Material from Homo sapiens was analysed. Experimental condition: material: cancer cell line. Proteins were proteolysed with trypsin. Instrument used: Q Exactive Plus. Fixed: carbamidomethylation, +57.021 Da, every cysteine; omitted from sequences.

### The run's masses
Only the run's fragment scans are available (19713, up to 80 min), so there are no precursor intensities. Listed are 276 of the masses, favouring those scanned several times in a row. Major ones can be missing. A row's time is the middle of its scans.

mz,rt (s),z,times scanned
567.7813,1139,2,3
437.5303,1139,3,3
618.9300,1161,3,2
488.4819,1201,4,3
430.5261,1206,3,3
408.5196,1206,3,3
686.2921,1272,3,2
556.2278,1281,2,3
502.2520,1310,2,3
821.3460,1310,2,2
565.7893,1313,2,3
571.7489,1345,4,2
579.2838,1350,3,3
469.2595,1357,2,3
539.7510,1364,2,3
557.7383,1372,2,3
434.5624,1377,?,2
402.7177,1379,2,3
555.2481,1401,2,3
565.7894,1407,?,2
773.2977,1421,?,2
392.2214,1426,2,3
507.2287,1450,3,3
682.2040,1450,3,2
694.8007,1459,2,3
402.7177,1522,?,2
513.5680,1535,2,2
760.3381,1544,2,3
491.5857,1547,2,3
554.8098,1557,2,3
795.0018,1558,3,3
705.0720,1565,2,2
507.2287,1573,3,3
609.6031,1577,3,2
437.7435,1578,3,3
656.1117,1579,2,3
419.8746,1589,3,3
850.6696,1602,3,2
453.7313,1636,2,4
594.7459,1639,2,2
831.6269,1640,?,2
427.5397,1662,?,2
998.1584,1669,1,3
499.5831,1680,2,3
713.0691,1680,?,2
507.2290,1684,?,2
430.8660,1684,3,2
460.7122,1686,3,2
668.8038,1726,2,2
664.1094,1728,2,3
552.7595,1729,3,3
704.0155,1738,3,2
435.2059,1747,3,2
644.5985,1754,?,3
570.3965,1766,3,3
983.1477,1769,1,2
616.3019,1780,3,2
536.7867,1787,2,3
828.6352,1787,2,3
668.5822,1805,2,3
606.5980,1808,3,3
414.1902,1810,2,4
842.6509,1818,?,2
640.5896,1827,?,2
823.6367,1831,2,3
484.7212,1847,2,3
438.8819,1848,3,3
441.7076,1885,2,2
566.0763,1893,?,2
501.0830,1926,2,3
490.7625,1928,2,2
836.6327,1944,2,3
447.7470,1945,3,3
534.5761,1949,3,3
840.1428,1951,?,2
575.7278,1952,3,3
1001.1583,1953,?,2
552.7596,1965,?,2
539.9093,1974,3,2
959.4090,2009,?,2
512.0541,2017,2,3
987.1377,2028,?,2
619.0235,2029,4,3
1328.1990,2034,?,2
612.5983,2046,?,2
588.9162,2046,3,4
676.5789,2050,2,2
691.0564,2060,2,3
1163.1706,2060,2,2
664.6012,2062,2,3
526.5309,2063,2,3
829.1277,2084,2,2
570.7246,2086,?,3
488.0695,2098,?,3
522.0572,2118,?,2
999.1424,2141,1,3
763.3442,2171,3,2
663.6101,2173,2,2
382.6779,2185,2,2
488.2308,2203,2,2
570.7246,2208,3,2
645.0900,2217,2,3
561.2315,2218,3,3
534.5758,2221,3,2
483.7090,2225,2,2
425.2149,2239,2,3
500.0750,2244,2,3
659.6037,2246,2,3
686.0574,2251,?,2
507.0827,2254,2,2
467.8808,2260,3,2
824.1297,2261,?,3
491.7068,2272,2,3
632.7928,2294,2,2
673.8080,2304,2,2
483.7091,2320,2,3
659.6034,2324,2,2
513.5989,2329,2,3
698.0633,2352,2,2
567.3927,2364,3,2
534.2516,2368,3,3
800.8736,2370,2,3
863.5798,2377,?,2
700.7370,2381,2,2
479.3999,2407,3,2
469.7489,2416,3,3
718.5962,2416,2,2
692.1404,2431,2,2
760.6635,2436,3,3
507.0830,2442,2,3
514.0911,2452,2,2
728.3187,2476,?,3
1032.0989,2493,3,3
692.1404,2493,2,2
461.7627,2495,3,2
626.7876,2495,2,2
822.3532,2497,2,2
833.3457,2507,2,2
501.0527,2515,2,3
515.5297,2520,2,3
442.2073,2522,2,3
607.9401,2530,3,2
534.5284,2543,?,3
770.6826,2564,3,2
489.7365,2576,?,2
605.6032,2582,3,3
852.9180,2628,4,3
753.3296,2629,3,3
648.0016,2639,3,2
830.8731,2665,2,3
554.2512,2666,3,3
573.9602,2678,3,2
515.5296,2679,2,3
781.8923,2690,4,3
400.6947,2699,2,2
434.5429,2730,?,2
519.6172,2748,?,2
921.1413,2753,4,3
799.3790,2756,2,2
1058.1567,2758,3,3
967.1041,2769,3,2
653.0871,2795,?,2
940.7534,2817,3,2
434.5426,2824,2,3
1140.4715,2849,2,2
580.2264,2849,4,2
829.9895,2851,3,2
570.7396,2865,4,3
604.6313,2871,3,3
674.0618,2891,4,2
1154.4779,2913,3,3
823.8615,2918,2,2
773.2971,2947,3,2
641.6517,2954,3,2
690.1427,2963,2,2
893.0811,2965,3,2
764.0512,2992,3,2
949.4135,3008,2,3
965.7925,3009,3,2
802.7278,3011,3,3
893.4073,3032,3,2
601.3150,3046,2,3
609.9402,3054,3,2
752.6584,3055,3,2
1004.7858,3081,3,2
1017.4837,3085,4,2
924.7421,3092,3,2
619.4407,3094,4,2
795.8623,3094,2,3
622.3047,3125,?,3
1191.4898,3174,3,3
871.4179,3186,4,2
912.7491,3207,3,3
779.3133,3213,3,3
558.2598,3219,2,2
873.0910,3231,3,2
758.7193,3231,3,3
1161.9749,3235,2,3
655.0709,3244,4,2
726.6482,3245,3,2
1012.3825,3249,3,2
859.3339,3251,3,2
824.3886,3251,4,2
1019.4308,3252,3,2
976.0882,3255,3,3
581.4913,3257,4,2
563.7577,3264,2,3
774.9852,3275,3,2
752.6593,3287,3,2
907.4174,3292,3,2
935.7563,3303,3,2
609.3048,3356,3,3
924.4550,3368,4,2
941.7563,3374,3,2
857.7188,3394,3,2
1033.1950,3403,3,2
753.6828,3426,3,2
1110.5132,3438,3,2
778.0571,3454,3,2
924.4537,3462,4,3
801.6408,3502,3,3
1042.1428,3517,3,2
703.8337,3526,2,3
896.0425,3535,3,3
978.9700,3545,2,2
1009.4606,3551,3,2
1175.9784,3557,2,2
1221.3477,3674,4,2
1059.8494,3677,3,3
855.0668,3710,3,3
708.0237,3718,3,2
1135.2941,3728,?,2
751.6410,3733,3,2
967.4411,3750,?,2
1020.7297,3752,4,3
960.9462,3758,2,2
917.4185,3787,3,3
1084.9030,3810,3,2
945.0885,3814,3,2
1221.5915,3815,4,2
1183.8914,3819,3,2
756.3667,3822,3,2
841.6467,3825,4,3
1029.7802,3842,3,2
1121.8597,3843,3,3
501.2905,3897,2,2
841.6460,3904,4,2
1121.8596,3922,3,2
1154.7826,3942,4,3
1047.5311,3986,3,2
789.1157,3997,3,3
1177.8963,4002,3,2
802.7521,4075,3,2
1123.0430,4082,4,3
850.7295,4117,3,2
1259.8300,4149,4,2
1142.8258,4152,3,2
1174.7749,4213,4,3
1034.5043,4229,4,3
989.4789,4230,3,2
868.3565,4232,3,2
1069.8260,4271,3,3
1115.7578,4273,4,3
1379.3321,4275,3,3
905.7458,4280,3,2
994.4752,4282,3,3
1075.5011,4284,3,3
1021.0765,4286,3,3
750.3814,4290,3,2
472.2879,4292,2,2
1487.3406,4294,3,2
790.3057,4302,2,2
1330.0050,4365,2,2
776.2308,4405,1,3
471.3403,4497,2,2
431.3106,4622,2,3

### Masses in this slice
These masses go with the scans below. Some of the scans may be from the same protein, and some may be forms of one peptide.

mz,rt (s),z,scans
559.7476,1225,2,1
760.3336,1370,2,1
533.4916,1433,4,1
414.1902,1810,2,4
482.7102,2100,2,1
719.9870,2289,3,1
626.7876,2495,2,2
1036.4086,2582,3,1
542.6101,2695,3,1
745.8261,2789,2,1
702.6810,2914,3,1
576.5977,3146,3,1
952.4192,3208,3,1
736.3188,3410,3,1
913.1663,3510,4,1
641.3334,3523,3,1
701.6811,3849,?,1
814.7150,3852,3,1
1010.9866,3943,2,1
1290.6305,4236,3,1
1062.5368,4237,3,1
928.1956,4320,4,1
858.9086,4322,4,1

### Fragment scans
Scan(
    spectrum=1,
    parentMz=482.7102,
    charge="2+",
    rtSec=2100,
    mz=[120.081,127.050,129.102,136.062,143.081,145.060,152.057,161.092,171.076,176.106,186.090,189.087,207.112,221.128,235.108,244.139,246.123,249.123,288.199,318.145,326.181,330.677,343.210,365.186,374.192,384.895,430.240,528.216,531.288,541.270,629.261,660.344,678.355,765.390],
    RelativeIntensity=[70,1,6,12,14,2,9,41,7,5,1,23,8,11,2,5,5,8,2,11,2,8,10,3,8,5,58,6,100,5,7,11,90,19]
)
Fragment ions: imm F (120.081) | a2 (161.092) | b2-H2O (171.076) | b2 (189.087) | int(SF-CO) (207.112) | int(FT-CO) (221.128) | int(SF) (235.108) | y2-H3PO4 (244.139) | int(FT) (249.123) | b3-H2O (318.145) | y3-H3PO4 (343.210) | y4-H3PO4 (430.240) | y4 (528.216) | y5-H3PO4 (531.288) | y5 (629.261) | y6-H3PO4 (678.355) | y7-H3PO4 (765.390)
Top candidate: TSFTSVS(ph)R (high, 98%)
Source protein: Keratin, type II cytoskeletal 5 (KRT5, P13647) (or a close relative), a common contaminant

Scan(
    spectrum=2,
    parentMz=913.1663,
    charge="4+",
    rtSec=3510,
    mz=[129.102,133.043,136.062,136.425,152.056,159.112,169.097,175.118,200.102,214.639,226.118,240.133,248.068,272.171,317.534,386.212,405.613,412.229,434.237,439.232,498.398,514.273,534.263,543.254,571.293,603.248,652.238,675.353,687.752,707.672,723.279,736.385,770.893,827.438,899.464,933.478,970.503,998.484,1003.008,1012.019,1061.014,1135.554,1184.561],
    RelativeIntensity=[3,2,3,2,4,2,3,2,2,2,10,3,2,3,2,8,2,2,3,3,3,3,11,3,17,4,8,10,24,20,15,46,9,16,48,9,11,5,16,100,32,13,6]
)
Fragment ions: imm C(cam) (133.043) | int(PA) (169.097) | y1 (175.118) | y3²⁺ (214.639) | int(PQ) (226.118) | int(SC) (248.068) | y2 (272.171) | b3 (412.229) | y19³⁺ (707.672) | y13²⁺ (736.385) | y14-H3PO4²⁺ (770.893) | y15-H3PO4²⁺ (827.438) | y17-H3PO4²⁺ (899.464) | b9-H3PO4 (998.484) | y19-H3PO4²⁺ (1012.019) | y19²⁺ (1061.014) | y21-H3PO4²⁺ (1135.554) | y21²⁺ (1184.561)
Top candidate: KPWTS(ph)LSSESVSCPQGSLS(ph)PATSLMQVSERPR (very low, 25%); KPWT(ph)SLSSESVSCPQGSLS(ph)PATSLMQVSERPR (very low, 25%); KPWTSLS(ph)SESVSCPQGSLS(ph)PATSLMQVSERPR (very low, 15%); KPWTSLSS(ph)ESVSCPQGSLS(ph)PATSLMQVSERPR (very low, 15%)
The peaks do not settle the modification site.
Source protein: Serine/threonine-protein kinase MRCK gamma (CDC42BPG, Q6DT37), if the peptide is right

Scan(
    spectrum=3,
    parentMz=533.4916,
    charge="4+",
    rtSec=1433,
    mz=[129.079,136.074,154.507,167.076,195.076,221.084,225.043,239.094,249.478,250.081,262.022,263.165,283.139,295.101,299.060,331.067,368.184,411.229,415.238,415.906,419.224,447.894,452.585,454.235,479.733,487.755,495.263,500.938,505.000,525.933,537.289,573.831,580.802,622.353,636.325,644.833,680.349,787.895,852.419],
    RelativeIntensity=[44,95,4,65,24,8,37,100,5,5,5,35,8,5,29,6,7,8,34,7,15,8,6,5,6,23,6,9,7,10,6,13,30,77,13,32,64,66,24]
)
Fragment ions: imm Y (136.074) | b2 (331.067) | y7²⁺ (419.224) | y8²⁺ (487.755) | y9²⁺ (537.289) | y10²⁺ (580.802) | y11-NH3²⁺ (636.325) | y11²⁺ (644.833) | y12²⁺ (680.349) | y14²⁺ (787.895) | y15²⁺ (852.419)
Top candidate: Y(ph)SPESQAQSVHHQRPGSR (fairly high, 85%); YS(ph)PESQAQSVHHQRPGSR (very low, 10%)
The peaks do not settle the modification site.
Source protein: Nuclear receptor corepressor 1 (NCOR1, O75376)

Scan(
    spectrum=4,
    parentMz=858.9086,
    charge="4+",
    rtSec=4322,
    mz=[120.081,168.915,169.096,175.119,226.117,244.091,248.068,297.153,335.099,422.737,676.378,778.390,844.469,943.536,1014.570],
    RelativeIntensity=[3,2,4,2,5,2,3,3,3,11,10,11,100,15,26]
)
Fragment ions: int(PA) (169.096) | y1 (175.119) | int(PQ) (226.117) | b2 (248.068) | int(PQA) (297.153) | b3 (335.099) | y8²⁺ (422.737) | y6 (676.378) | y8 (844.469) | y9 (943.536) | y10 (1014.570)
Top candidate: SCSPS(ph)PVSPQVQPQAADTISDSVAVPASLLGMR (very low, 25%); SCSPSPVS(ph)PQVQPQAADTISDSVAVPASLLGMR (very low, 20%)
The peaks do not settle the modification site.
Source protein: Anillin (ANLN, Q9NQW6), if the peptide is right

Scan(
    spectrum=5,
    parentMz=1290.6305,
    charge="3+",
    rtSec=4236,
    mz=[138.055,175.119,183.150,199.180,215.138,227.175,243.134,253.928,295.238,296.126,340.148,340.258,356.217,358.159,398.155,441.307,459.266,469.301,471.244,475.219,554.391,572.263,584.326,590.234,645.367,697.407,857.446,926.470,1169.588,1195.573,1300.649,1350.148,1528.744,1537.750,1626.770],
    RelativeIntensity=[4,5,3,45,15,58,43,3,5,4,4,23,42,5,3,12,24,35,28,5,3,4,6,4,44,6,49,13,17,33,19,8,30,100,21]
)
Fragment ions: y1 (175.119) | a2 (199.180) | int(LE-CO) (215.138) | b2 (227.175) | int(LE) (243.134) | int(ELD-H2O) (340.148) | b3 (340.258) | int(ILE) (356.217) | int(ELD) (358.159) | a4 (441.307) | y5 (459.266) | b4 (469.301) | int(LELD) (471.244) | int(PTFE) (475.219) | y7 (645.367) | b6 (697.407) | y9 (857.446) | y10-H3PO4 (926.470) | y13-H3PO4 (1169.588) | y18-H3PO4 (1626.770)
Top candidate: LILELDPTFEPIPTHMNALGSQANGSVS(ph)PDSVGGGLR (fairly high, 90%)
Source protein: Tensin-3 (TNS3, Q68CZ2)

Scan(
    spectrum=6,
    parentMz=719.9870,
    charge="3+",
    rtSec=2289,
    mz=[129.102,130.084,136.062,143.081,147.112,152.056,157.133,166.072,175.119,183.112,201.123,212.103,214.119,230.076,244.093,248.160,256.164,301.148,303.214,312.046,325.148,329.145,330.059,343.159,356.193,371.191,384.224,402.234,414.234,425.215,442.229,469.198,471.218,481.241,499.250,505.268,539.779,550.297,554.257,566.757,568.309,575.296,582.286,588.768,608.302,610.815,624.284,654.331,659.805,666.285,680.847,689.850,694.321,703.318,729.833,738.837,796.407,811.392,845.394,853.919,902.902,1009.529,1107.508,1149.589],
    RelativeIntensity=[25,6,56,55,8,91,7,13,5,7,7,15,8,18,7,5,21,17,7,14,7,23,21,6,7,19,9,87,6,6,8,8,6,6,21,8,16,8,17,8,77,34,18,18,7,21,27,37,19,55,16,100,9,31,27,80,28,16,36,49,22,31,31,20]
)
Fragment ions: y1-H2O (129.102) | y1-NH3 (130.084) | b2 (143.081) | y1 (147.112) | int(GGV) (214.119) | int(DGG) (230.076) | y2 (248.160) | b3 (256.164) | int(ASAA) (301.148) | int(DGGV) (329.145) | int(LDGG) (343.159) | b4 (371.191) | y4-H2O (384.224) | y4 (402.234) | int(PESK) (442.229) | y10-H3PO4²⁺ (505.268) | y10²⁺ (554.257) | y6-H3PO4 (568.309) | y11-H3PO4²⁺ (588.768) | y12-H3PO4²⁺ (624.284) | y13-H3PO4²⁺ (659.805) | y6 (666.285) | y14-H3PO4²⁺ (703.318) | y15-H3PO4²⁺ (738.837) | y18-H3PO4²⁺ (845.394) | y19-H3PO4²⁺ (902.902) | y10-H3PO4 (1009.529) | y10 (1107.508)
Top candidate: AALDGGVASAAS(ph)PESKPS(ph)PGTK (high, 99%)
Source protein: Beta/gamma crystallin domain-containing protein 1 (CRYBG1, Q9Y4K1)

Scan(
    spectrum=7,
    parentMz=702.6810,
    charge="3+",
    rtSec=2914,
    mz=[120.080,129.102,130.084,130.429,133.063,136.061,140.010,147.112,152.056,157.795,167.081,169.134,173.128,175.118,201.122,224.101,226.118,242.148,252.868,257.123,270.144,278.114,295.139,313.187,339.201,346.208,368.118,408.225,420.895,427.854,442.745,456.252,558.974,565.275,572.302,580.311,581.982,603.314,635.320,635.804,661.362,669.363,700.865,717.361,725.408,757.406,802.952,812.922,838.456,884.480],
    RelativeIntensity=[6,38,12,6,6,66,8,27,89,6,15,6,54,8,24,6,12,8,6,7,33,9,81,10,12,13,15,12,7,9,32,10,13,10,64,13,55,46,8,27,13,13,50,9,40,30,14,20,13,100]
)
Fragment ions: y1-H2O (129.102) | y1-NH3 (130.084) | y1 (147.112) | a2 (173.128) | b2 (201.122) | int(PQ) (226.118) | int(QL) (242.148) | int(QQ) (257.123) | b3-H3PO4 (270.144) | int(PSK) (313.187) | int(PQL) (339.201) | y4 (346.208) | b3 (368.118) | y9²⁺ (442.745) | y6 (572.302) | y16³⁺ (580.311) | y12-H2O²⁺ (635.320) | y12-NH3²⁺ (635.804) | y13²⁺ (700.865) | y14-CH4SO²⁺ (725.408) | y14²⁺ (757.406) | y15-NH3²⁺ (812.922) | y9 (884.480)
Top candidate: SLS(ph)PQLLQQM(ox)PSKPEGAAK (fairly high, 85%); S(ph)LSPQLLQQM(ox)PSKPEGAAK (very low, 5%)
The peaks do not settle the modification site.
Source protein: SH3 and multiple ankyrin repeat domains protein 2 (SHANK2, Q9UPX8)

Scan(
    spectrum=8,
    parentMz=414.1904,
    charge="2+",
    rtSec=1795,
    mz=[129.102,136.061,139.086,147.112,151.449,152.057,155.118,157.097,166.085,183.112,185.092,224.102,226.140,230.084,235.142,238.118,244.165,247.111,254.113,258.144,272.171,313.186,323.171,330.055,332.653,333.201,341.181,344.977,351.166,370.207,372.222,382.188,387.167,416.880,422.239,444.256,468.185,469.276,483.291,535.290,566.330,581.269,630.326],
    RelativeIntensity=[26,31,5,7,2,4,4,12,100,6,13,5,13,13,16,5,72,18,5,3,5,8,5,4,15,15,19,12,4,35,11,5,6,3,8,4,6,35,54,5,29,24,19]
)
Fragment ions: y1-H2O (129.102) | y1 (147.112) | b2-CH4SO (183.112) | y2 (244.165) | b2 (247.111) | y3-H3PO4 (313.186) | y4-H3PO4 (370.207) | precursor-CH4SO²⁺ (382.188) | y4 (468.185) | y5-H3PO4 (483.291) | y5 (581.269) | y6-H3PO4 (630.326)
Top candidate: VM(ox)IGS(ph)PK (high, 99%)
Source protein: Tensin-3 (TNS3, Q68CZ2)

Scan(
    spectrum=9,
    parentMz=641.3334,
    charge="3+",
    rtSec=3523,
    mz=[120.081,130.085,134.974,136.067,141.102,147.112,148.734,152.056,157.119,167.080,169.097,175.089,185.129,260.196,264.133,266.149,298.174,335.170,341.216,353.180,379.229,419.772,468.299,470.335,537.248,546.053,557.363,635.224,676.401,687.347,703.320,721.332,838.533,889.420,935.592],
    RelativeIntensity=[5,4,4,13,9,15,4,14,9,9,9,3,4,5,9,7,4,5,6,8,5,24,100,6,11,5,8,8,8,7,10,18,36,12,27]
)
Fragment ions: y1-NH3 (130.085) | int(PA-CO) (141.102) | y1 (147.112) | int(PA) (169.097) | a2 (175.089) | int(AI) (185.129) | y2 (260.196) | int(PPA) (266.149) | int(ISP) (298.174) | int(PAPS) (353.180) | y8²⁺ (419.772) | y9²⁺ (468.299) | y4 (470.335) | b6-H3PO4 (537.248) | y5 (557.363) | b6 (635.224) | b8-H3PO4 (721.332) | y8 (838.533) | b10-H3PO4 (889.420) | y9 (935.592)
Top candidate: MAS(ph)PPAPSPAPPAISPIIK (medium, 80%); MASPPAPS(ph)PAPPAISPIIK (very low, 10%)
The peaks do not settle the modification site.
Source protein: Cdc42 effector protein 1 (CDC42EP1, Q00587)

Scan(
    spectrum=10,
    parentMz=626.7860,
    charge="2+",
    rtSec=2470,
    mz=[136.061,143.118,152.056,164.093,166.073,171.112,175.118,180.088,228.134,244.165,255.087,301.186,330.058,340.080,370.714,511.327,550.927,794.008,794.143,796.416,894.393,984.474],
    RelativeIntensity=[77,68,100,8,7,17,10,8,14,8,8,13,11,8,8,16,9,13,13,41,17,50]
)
Fragment ions: a2 (143.118) | b2 (171.112) | b3 (228.134) | y2 (244.165) | y3 (301.186) | y5 (511.327) | y8-H3PO4 (796.416) | y8 (894.393) | y10-H3PO4 (984.474)
Top candidate: AVGMSES(ph)PIGPK (fairly high, 85%); AVGMS(ph)ESPIGPK (very low, 10%)
The peaks do not settle the modification site.
Source protein: Tensin-3 (TNS3, Q68CZ2)

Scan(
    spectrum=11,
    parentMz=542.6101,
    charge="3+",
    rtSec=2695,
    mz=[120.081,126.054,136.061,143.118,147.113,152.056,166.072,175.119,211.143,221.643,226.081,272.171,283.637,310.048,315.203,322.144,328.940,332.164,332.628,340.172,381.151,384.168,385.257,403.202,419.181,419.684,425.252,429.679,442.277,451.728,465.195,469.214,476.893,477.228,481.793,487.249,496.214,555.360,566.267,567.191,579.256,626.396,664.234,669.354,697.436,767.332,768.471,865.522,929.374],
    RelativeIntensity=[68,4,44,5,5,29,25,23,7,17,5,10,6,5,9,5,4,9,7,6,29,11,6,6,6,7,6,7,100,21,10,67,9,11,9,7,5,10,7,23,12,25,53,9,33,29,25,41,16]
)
Fragment ions: y1 (175.119) | int(LP) (211.143) | y4²⁺ (221.643) | b5-H3PO4²⁺ (283.637) | b6-H3PO4²⁺ (332.164) | b5²⁺ (332.628) | b3-H3PO4 (340.172) | b6²⁺ (381.151) | y4-NH3 (425.252) | b7²⁺ (429.679) | y4 (442.277) | b9-H3PO4²⁺ (451.728) | b8²⁺ (465.195) | b4-H3PO4 (469.214) | y10²⁺ (481.793) | b10-H3PO4²⁺ (487.249) | y5 (555.360) | b5-H3PO4 (566.267) | b4 (567.191) | y6 (626.396) | b5 (664.234) | y7 (697.436) | y8 (768.471) | y9 (865.522) | b8 (929.374)
Top candidate: RNS(ph)EPPPAAALPLGR (high, 99%)
Source protein: Innate immunity activator protein (INAVA, Q3KP66)

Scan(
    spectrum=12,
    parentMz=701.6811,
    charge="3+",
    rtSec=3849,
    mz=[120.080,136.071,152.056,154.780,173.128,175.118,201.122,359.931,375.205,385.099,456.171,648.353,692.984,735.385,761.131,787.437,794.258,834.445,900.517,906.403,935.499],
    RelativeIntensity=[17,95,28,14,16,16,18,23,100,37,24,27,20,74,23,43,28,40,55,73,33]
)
Fragment ions: y1 (175.118) | y6 (648.353) | y7 (735.385) | y8 (834.445) | b8 (906.403) | y9 (935.499)
Top candidate: RLS(ph)PGSDIYVTVSSMALAR (low, 55%); RLSPGS(ph)DIYVTVSSMALAR (very low, 35%)
The peaks do not settle the modification site.
Source protein: Signal-induced proliferation-associated 1-like protein 1 (SIPA1L1, O43166)

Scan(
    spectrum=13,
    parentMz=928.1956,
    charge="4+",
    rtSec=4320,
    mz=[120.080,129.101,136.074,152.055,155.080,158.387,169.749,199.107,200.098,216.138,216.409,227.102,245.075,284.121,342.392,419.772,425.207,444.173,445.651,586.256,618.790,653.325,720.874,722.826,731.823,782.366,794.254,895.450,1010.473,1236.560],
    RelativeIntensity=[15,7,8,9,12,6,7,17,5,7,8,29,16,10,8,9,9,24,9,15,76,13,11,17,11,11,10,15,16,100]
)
Fragment ions: imm F (120.080) | imm Y (136.074) | int(GP) (155.080) | int(PE-CO) (199.107) | int(PE) (227.102) | int(DE) (245.075) | int(GPE) (284.121) | y3 (425.207) | b4 (444.173) | y10²⁺ (618.790) | y5 (653.325) | y12-H2O²⁺ (722.826) | y6 (782.366) | y7 (895.450) | y8 (1010.473) | y10 (1236.560)
Top candidate: AQDEIPALS(ph)VSRPQTGLSFLGPEPEDLEDLYSR (very low, 15%); AQDEIPALSVS(ph)RPQTGLSFLGPEPEDLEDLYSR (very low, 15%); AQDEIPALSVSRPQTGLS(ph)FLGPEPEDLEDLYSR (very low, 15%); AQDEIPALSVSRPQT(ph)GLSFLGPEPEDLEDLYSR (very low, 10%)
The peaks do not settle the modification site.
Source protein: 26S proteasome regulatory subunit 6B (PSMC4, P43686), if the peptide is right

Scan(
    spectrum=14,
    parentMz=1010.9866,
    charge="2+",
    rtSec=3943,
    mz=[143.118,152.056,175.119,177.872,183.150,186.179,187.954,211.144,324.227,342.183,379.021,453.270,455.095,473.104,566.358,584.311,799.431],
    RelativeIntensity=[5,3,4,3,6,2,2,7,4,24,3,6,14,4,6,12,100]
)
Fragment ions: y1 (175.119) | int(PL-CO) (183.150) | int(PL) (211.144) | int(PLL) (324.227) | b3 (342.183) | int(PLLE) (453.270) | int(PLLEL) (566.358) | b5 (584.311) | y7 (799.431)
Top candidate: MPLLELGGETT(ph)PPLSTER (low, 50%); MPLLELGGET(ph)TPPLSTER (very low, 10%)
The peaks do not settle the modification site.
Source protein: Beta/gamma crystallin domain-containing protein 1 (CRYBG1, Q9Y4K1), if the peptide is right

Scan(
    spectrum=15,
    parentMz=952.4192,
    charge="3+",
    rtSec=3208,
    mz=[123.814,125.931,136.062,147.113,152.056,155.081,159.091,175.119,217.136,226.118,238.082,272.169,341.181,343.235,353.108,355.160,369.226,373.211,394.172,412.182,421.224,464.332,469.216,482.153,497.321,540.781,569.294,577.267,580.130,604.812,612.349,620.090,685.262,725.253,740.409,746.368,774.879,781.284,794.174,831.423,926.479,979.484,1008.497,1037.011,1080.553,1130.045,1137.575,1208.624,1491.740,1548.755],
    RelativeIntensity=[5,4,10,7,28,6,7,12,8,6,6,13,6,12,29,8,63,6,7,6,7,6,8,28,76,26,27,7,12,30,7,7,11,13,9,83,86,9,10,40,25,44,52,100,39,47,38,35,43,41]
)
Fragment ions: int(GP) (155.081) | imm W (159.091) | y1 (175.119) | int(GPA) (226.118) | y2 (272.169) | int(DKP) (341.181) | int(GPAE) (355.160) | y3 (369.226) | int(PGEAG) (412.182) | int(PGWQ) (469.216) | y4 (497.321) | y9²⁺ (540.781) | y10²⁺ (569.294) | b5-NH3 (580.130) | y11²⁺ (604.812) | y5 (612.349) | b6-H3PO4 (685.262) | y6 (740.409) | y14²⁺ (746.368) | y15²⁺ (774.879) | y16²⁺ (831.423) | y7 (926.479) | y20²⁺ (1008.497) | y21²⁺ (1037.011) | y9 (1080.553) | y22²⁺ (1130.045) | y10 (1137.575) | y11 (1208.624) | y14 (1491.740) | y15 (1548.755)
Top candidate: QGS(ph)DEWGGPAELGPGEAGPGWQDKPPR (high, 99%)
Source protein: Protein Smaug homolog 2 (SAMD4B, Q5PRF9)

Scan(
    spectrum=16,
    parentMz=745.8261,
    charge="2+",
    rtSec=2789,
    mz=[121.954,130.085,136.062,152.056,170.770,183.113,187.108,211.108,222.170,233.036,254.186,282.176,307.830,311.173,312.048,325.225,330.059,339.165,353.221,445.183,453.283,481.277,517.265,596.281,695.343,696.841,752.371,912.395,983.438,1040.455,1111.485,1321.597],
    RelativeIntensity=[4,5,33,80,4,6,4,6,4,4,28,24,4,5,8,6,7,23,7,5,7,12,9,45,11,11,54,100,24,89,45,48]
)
Fragment ions: b3-H3PO4 (282.176) | b4-H3PO4 (353.221) | b6-H3PO4 (481.277) | y6 (596.281) | y7 (695.343) | precursor-H3PO4²⁺ (696.841) | y8 (752.371) | y9 (912.395) | y10 (983.438) | y11 (1040.455) | y12 (1111.485)
Top candidate: VS(ph)LAGACGVGGYGSR (high, 99%)
Source protein: Keratin, type II cytoskeletal 5 (KRT5, P13647) (or a close relative), a common contaminant

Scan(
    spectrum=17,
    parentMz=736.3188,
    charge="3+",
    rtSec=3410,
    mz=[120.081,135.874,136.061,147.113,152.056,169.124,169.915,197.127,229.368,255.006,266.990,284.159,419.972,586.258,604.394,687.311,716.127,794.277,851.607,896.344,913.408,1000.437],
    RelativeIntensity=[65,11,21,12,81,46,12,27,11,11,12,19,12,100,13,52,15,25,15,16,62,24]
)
Fragment ions: imm F (120.081) | y1 (147.113) | int(PV) (197.127) | int(PVS) (284.159) | y4 (586.258) | y5 (687.311) | y7 (913.408) | y8 (1000.437)
Top candidate: ESMCSTPAFPVSPETPY(ph)VK (fairly high, 90%)
Source protein: Tensin-3 (TNS3, Q68CZ2)

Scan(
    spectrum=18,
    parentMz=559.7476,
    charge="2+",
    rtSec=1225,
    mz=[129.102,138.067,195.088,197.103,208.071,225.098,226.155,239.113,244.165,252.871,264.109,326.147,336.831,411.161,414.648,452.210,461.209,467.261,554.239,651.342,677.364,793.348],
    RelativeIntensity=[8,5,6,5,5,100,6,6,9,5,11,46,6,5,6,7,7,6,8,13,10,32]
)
Fragment ions: y1-H2O (129.102) | a2 (197.103) | b2 (225.098) | y2-H2O (226.155) | int(HT) (239.113) | y2 (244.165) | b3 (326.147) | y3 (411.161) | y7 (793.348)
Top candidate: SHTPSPTS(ph)PK (low, 55%); SHTPS(ph)PTSPK (very low, 30%); SHTPSPT(ph)SPK (very low, 5%)
The peaks do not settle the modification site.
Source protein: Adenylyl cyclase-associated protein 2 (CAP2, P40123)

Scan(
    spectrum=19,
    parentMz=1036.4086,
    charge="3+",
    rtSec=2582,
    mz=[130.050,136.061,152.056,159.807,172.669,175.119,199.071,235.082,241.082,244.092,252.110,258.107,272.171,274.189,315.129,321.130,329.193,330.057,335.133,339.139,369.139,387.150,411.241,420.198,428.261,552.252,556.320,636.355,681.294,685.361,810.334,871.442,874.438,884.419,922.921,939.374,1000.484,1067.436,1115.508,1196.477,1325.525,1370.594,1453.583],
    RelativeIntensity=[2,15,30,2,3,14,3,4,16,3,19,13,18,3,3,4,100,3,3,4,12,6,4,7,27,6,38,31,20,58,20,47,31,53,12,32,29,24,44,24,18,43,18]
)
Fragment ions: y1 (175.119) | b2-NH3 (235.082) | int(NE) (244.092) | b2 (252.110) | int(EQ) (258.107) | y2 (272.171) | int(EQG) (315.129) | b3-H2O (321.130) | y3 (329.193) | b3 (339.139) | int(EEQ-H2O) (369.139) | int(EEQ) (387.150) | b4-H2O (420.198) | y4 (428.261) | b5 (552.252) | y5 (556.320) | b6 (681.294) | y6 (685.361) | b7 (810.334) | y7 (871.442) | b8 (939.374) | y8 (1000.484) | b9 (1067.436) | y9 (1115.508) | b10 (1196.477) | b11 (1325.525) | y12-H3PO4 (1370.594) | b12 (1453.583)
Top candidate: NHSVNEEEQEEQGEGS(ph)EDEWEQVGPR (high, 99%)
Source protein: Ubiquitin carboxyl-terminal hydrolase 10 (USP10, Q14694)

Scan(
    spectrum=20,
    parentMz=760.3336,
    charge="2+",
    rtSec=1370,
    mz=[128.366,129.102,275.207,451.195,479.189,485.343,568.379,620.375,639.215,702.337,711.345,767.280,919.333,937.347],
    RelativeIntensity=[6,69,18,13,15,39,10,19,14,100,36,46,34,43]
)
Fragment ions: y1-H2O (129.102) | y2 (275.207) | a4 (451.195) | b4 (479.189) | y4 (485.343) | y5-H3PO4 (568.379) | b5 (639.215) | precursor-H3PO4²⁺ (711.345) | b6 (767.280) | b8-H3PO4 (937.347)
Top candidate: (pyro)-QETHCQST(ph)PLKK (fairly high, 95%); (pyro)-QETHCQS(ph)TPLKK (very low, 5%)
The peaks do not settle the modification site.
Source protein: Anillin (ANLN, Q9NQW6)

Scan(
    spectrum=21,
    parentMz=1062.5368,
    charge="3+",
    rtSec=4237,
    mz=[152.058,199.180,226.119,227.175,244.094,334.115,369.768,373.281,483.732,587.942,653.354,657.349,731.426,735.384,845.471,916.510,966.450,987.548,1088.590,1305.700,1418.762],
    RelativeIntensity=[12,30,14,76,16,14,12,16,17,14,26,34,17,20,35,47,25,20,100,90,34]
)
Fragment ions: a2 (199.180) | int(PQ) (226.119) | b2 (227.175) | y3 (373.281) | b11²⁺ (653.354) | y13²⁺ (657.349) | y7 (731.426) | y15-H3PO4²⁺ (735.384) | y8 (845.471) | y9 (916.510) | y10 (987.548) | y11 (1088.590) | b11 (1305.700)
Top candidate: LLIPERDPLEEIAESS(ph)PQTAANSAAELLK (medium, 75%); LLIPERDPLEEIAES(ph)SPQTAANSAAELLK (very low, 15%)
The peaks do not settle the modification site.
Source protein: Tensin-3 (TNS3, Q68CZ2)

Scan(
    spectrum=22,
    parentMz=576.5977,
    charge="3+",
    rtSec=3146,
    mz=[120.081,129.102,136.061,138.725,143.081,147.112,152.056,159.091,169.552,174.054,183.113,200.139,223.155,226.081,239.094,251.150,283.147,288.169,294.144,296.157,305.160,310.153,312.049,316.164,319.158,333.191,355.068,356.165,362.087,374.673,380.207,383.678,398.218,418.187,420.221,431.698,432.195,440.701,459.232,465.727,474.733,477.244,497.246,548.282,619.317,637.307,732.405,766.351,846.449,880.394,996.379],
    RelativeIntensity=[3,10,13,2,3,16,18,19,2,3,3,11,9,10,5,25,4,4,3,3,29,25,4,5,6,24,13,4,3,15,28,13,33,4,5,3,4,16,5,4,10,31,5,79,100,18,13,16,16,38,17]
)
Fragment ions: imm F (120.081) | y1-H2O (129.102) | int(AA) (143.081) | y1 (147.112) | imm W (159.091) | a2 (223.155) | b2 (251.150) | y2-NH3 (316.164) | y2 (333.191) | b3-H2O (380.207) | b3 (398.218) | y3 (420.221) | y4-H2O (459.232) | y4 (477.244) | y5 (548.282) | y6 (619.317) | y7 (732.405) | y8 (846.449) | b8 (996.379)
Top candidate: HLFSS(ph)TENLAAGSWK (low, 50%); HLFS(ph)STENLAAGSWK (very low, 25%); HLFSST(ph)ENLAAGSWK (very low, 20%)
The peaks do not settle the modification site.
Source protein: Rab11 family-interacting protein 1 (RAB11FIP1, Q6WKZ4)

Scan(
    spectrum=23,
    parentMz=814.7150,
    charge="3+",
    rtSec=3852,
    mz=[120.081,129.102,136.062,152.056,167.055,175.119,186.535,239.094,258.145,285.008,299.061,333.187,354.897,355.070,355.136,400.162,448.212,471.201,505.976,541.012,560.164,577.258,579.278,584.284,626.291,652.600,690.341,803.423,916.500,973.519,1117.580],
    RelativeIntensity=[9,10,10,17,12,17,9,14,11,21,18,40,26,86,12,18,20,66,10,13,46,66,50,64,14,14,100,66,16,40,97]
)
Fragment ions: y1 (175.119) | int(LGS) (258.145) | y3 (333.187) | b5-H3PO4 (400.162) | y4 (448.212) | b6-H3PO4 (471.201) | y5 (577.258) | b7-H3PO4 (584.284) | y6 (690.341) | y7 (803.423) | y8 (916.500) | y9 (973.519) | y11 (1117.580)
Top candidate: AGS(ph)AMAIGGGGGSGTLGSGLLLEDSAR (fairly high, 90%)
Source protein: Forkhead box protein O3 (FOXO3, O43524)

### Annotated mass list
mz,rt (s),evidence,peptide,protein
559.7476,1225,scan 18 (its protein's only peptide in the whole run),SHTPSPTS(ph)PK (site uncertain),CAP2 (rests on one peptide)
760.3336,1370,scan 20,(pyro)-QETHCQST(ph)PLKK (site uncertain),ANLN
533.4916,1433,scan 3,Y(ph)SPESQAQSVHHQRPGSR (site uncertain),NCOR1
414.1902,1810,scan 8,VM(ox)IGS(ph)PK,TNS3
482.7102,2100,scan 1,TSFTSVS(ph)R,"KRT5 (or a close relative), a contaminant"
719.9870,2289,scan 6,AALDGGVASAAS(ph)PESKPS(ph)PGTK,CRYBG1
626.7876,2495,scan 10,AVGMSES(ph)PIGPK (site uncertain),TNS3
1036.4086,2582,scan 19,NHSVNEEEQEEQGEGS(ph)EDEWEQVGPR,USP10
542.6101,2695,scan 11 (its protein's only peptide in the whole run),RNS(ph)EPPPAAALPLGR,INAVA (rests on one peptide)
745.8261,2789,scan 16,VS(ph)LAGACGVGGYGSR,"KRT5 (or a close relative), a contaminant"
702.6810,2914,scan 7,SLS(ph)PQLLQQM(ox)PSKPEGAAK (site uncertain),SHANK2
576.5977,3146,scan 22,HLFSS(ph)TENLAAGSWK (site uncertain),RAB11FIP1
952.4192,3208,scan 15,QGS(ph)DEWGGPAELGPGEAGPGWQDKPPR,SAMD4B
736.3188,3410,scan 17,ESMCSTPAFPVSPETPY(ph)VK,TNS3
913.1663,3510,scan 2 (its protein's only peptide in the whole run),KPWTS(ph)LSSESVSCPQGSLS(ph)PATSLMQVSERPR (only a guess),"CDC42BPG, if the peptide is right (rests on one peptide)"
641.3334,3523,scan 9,MAS(ph)PPAPSPAPPAISPIIK (site uncertain),CDC42EP1
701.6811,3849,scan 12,RLS(ph)PGSDIYVTVSSMALAR (site uncertain),SIPA1L1
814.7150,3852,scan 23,AGS(ph)AMAIGGGGGSGTLGSGLLLEDSAR,FOXO3
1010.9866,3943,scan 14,MPLLELGGETT(ph)PPLSTER (only a guess),"CRYBG1, if the peptide is right"
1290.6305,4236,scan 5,LILELDPTFEPIPTHMNALGSQANGSVS(ph)PDSVGGGLR,TNS3
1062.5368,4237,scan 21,LLIPERDPLEEIAESS(ph)PQTAANSAAELLK (site uncertain),TNS3
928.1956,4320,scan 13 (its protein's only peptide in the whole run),AQDEIPALS(ph)VSRPQTGLSFLGPEPEDLEDLYSR (only a guess),"PSMC4, if the peptide is right (rests on one peptide)"
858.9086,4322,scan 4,SCSPS(ph)PVSPQVQPQAADTISDSVAVPASLLGMR (only a guess),"ANLN, if the peptide is right"

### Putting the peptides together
- Scans 1 and 16: 2 peptides of Keratin, type II cytoskeletal 5 (KRT5, P13647), a common contaminant. These scans cover residues 30-37 and 49-63 of its 590 residues.
- Scans 5, 8, 10, 17 and 21: 5 peptides of Tensin-3 (TNS3, Q68CZ2). These scans cover residues 705-741, 839-857, 895-906, 1278-1306 and 1437-1443 of its 1445 residues.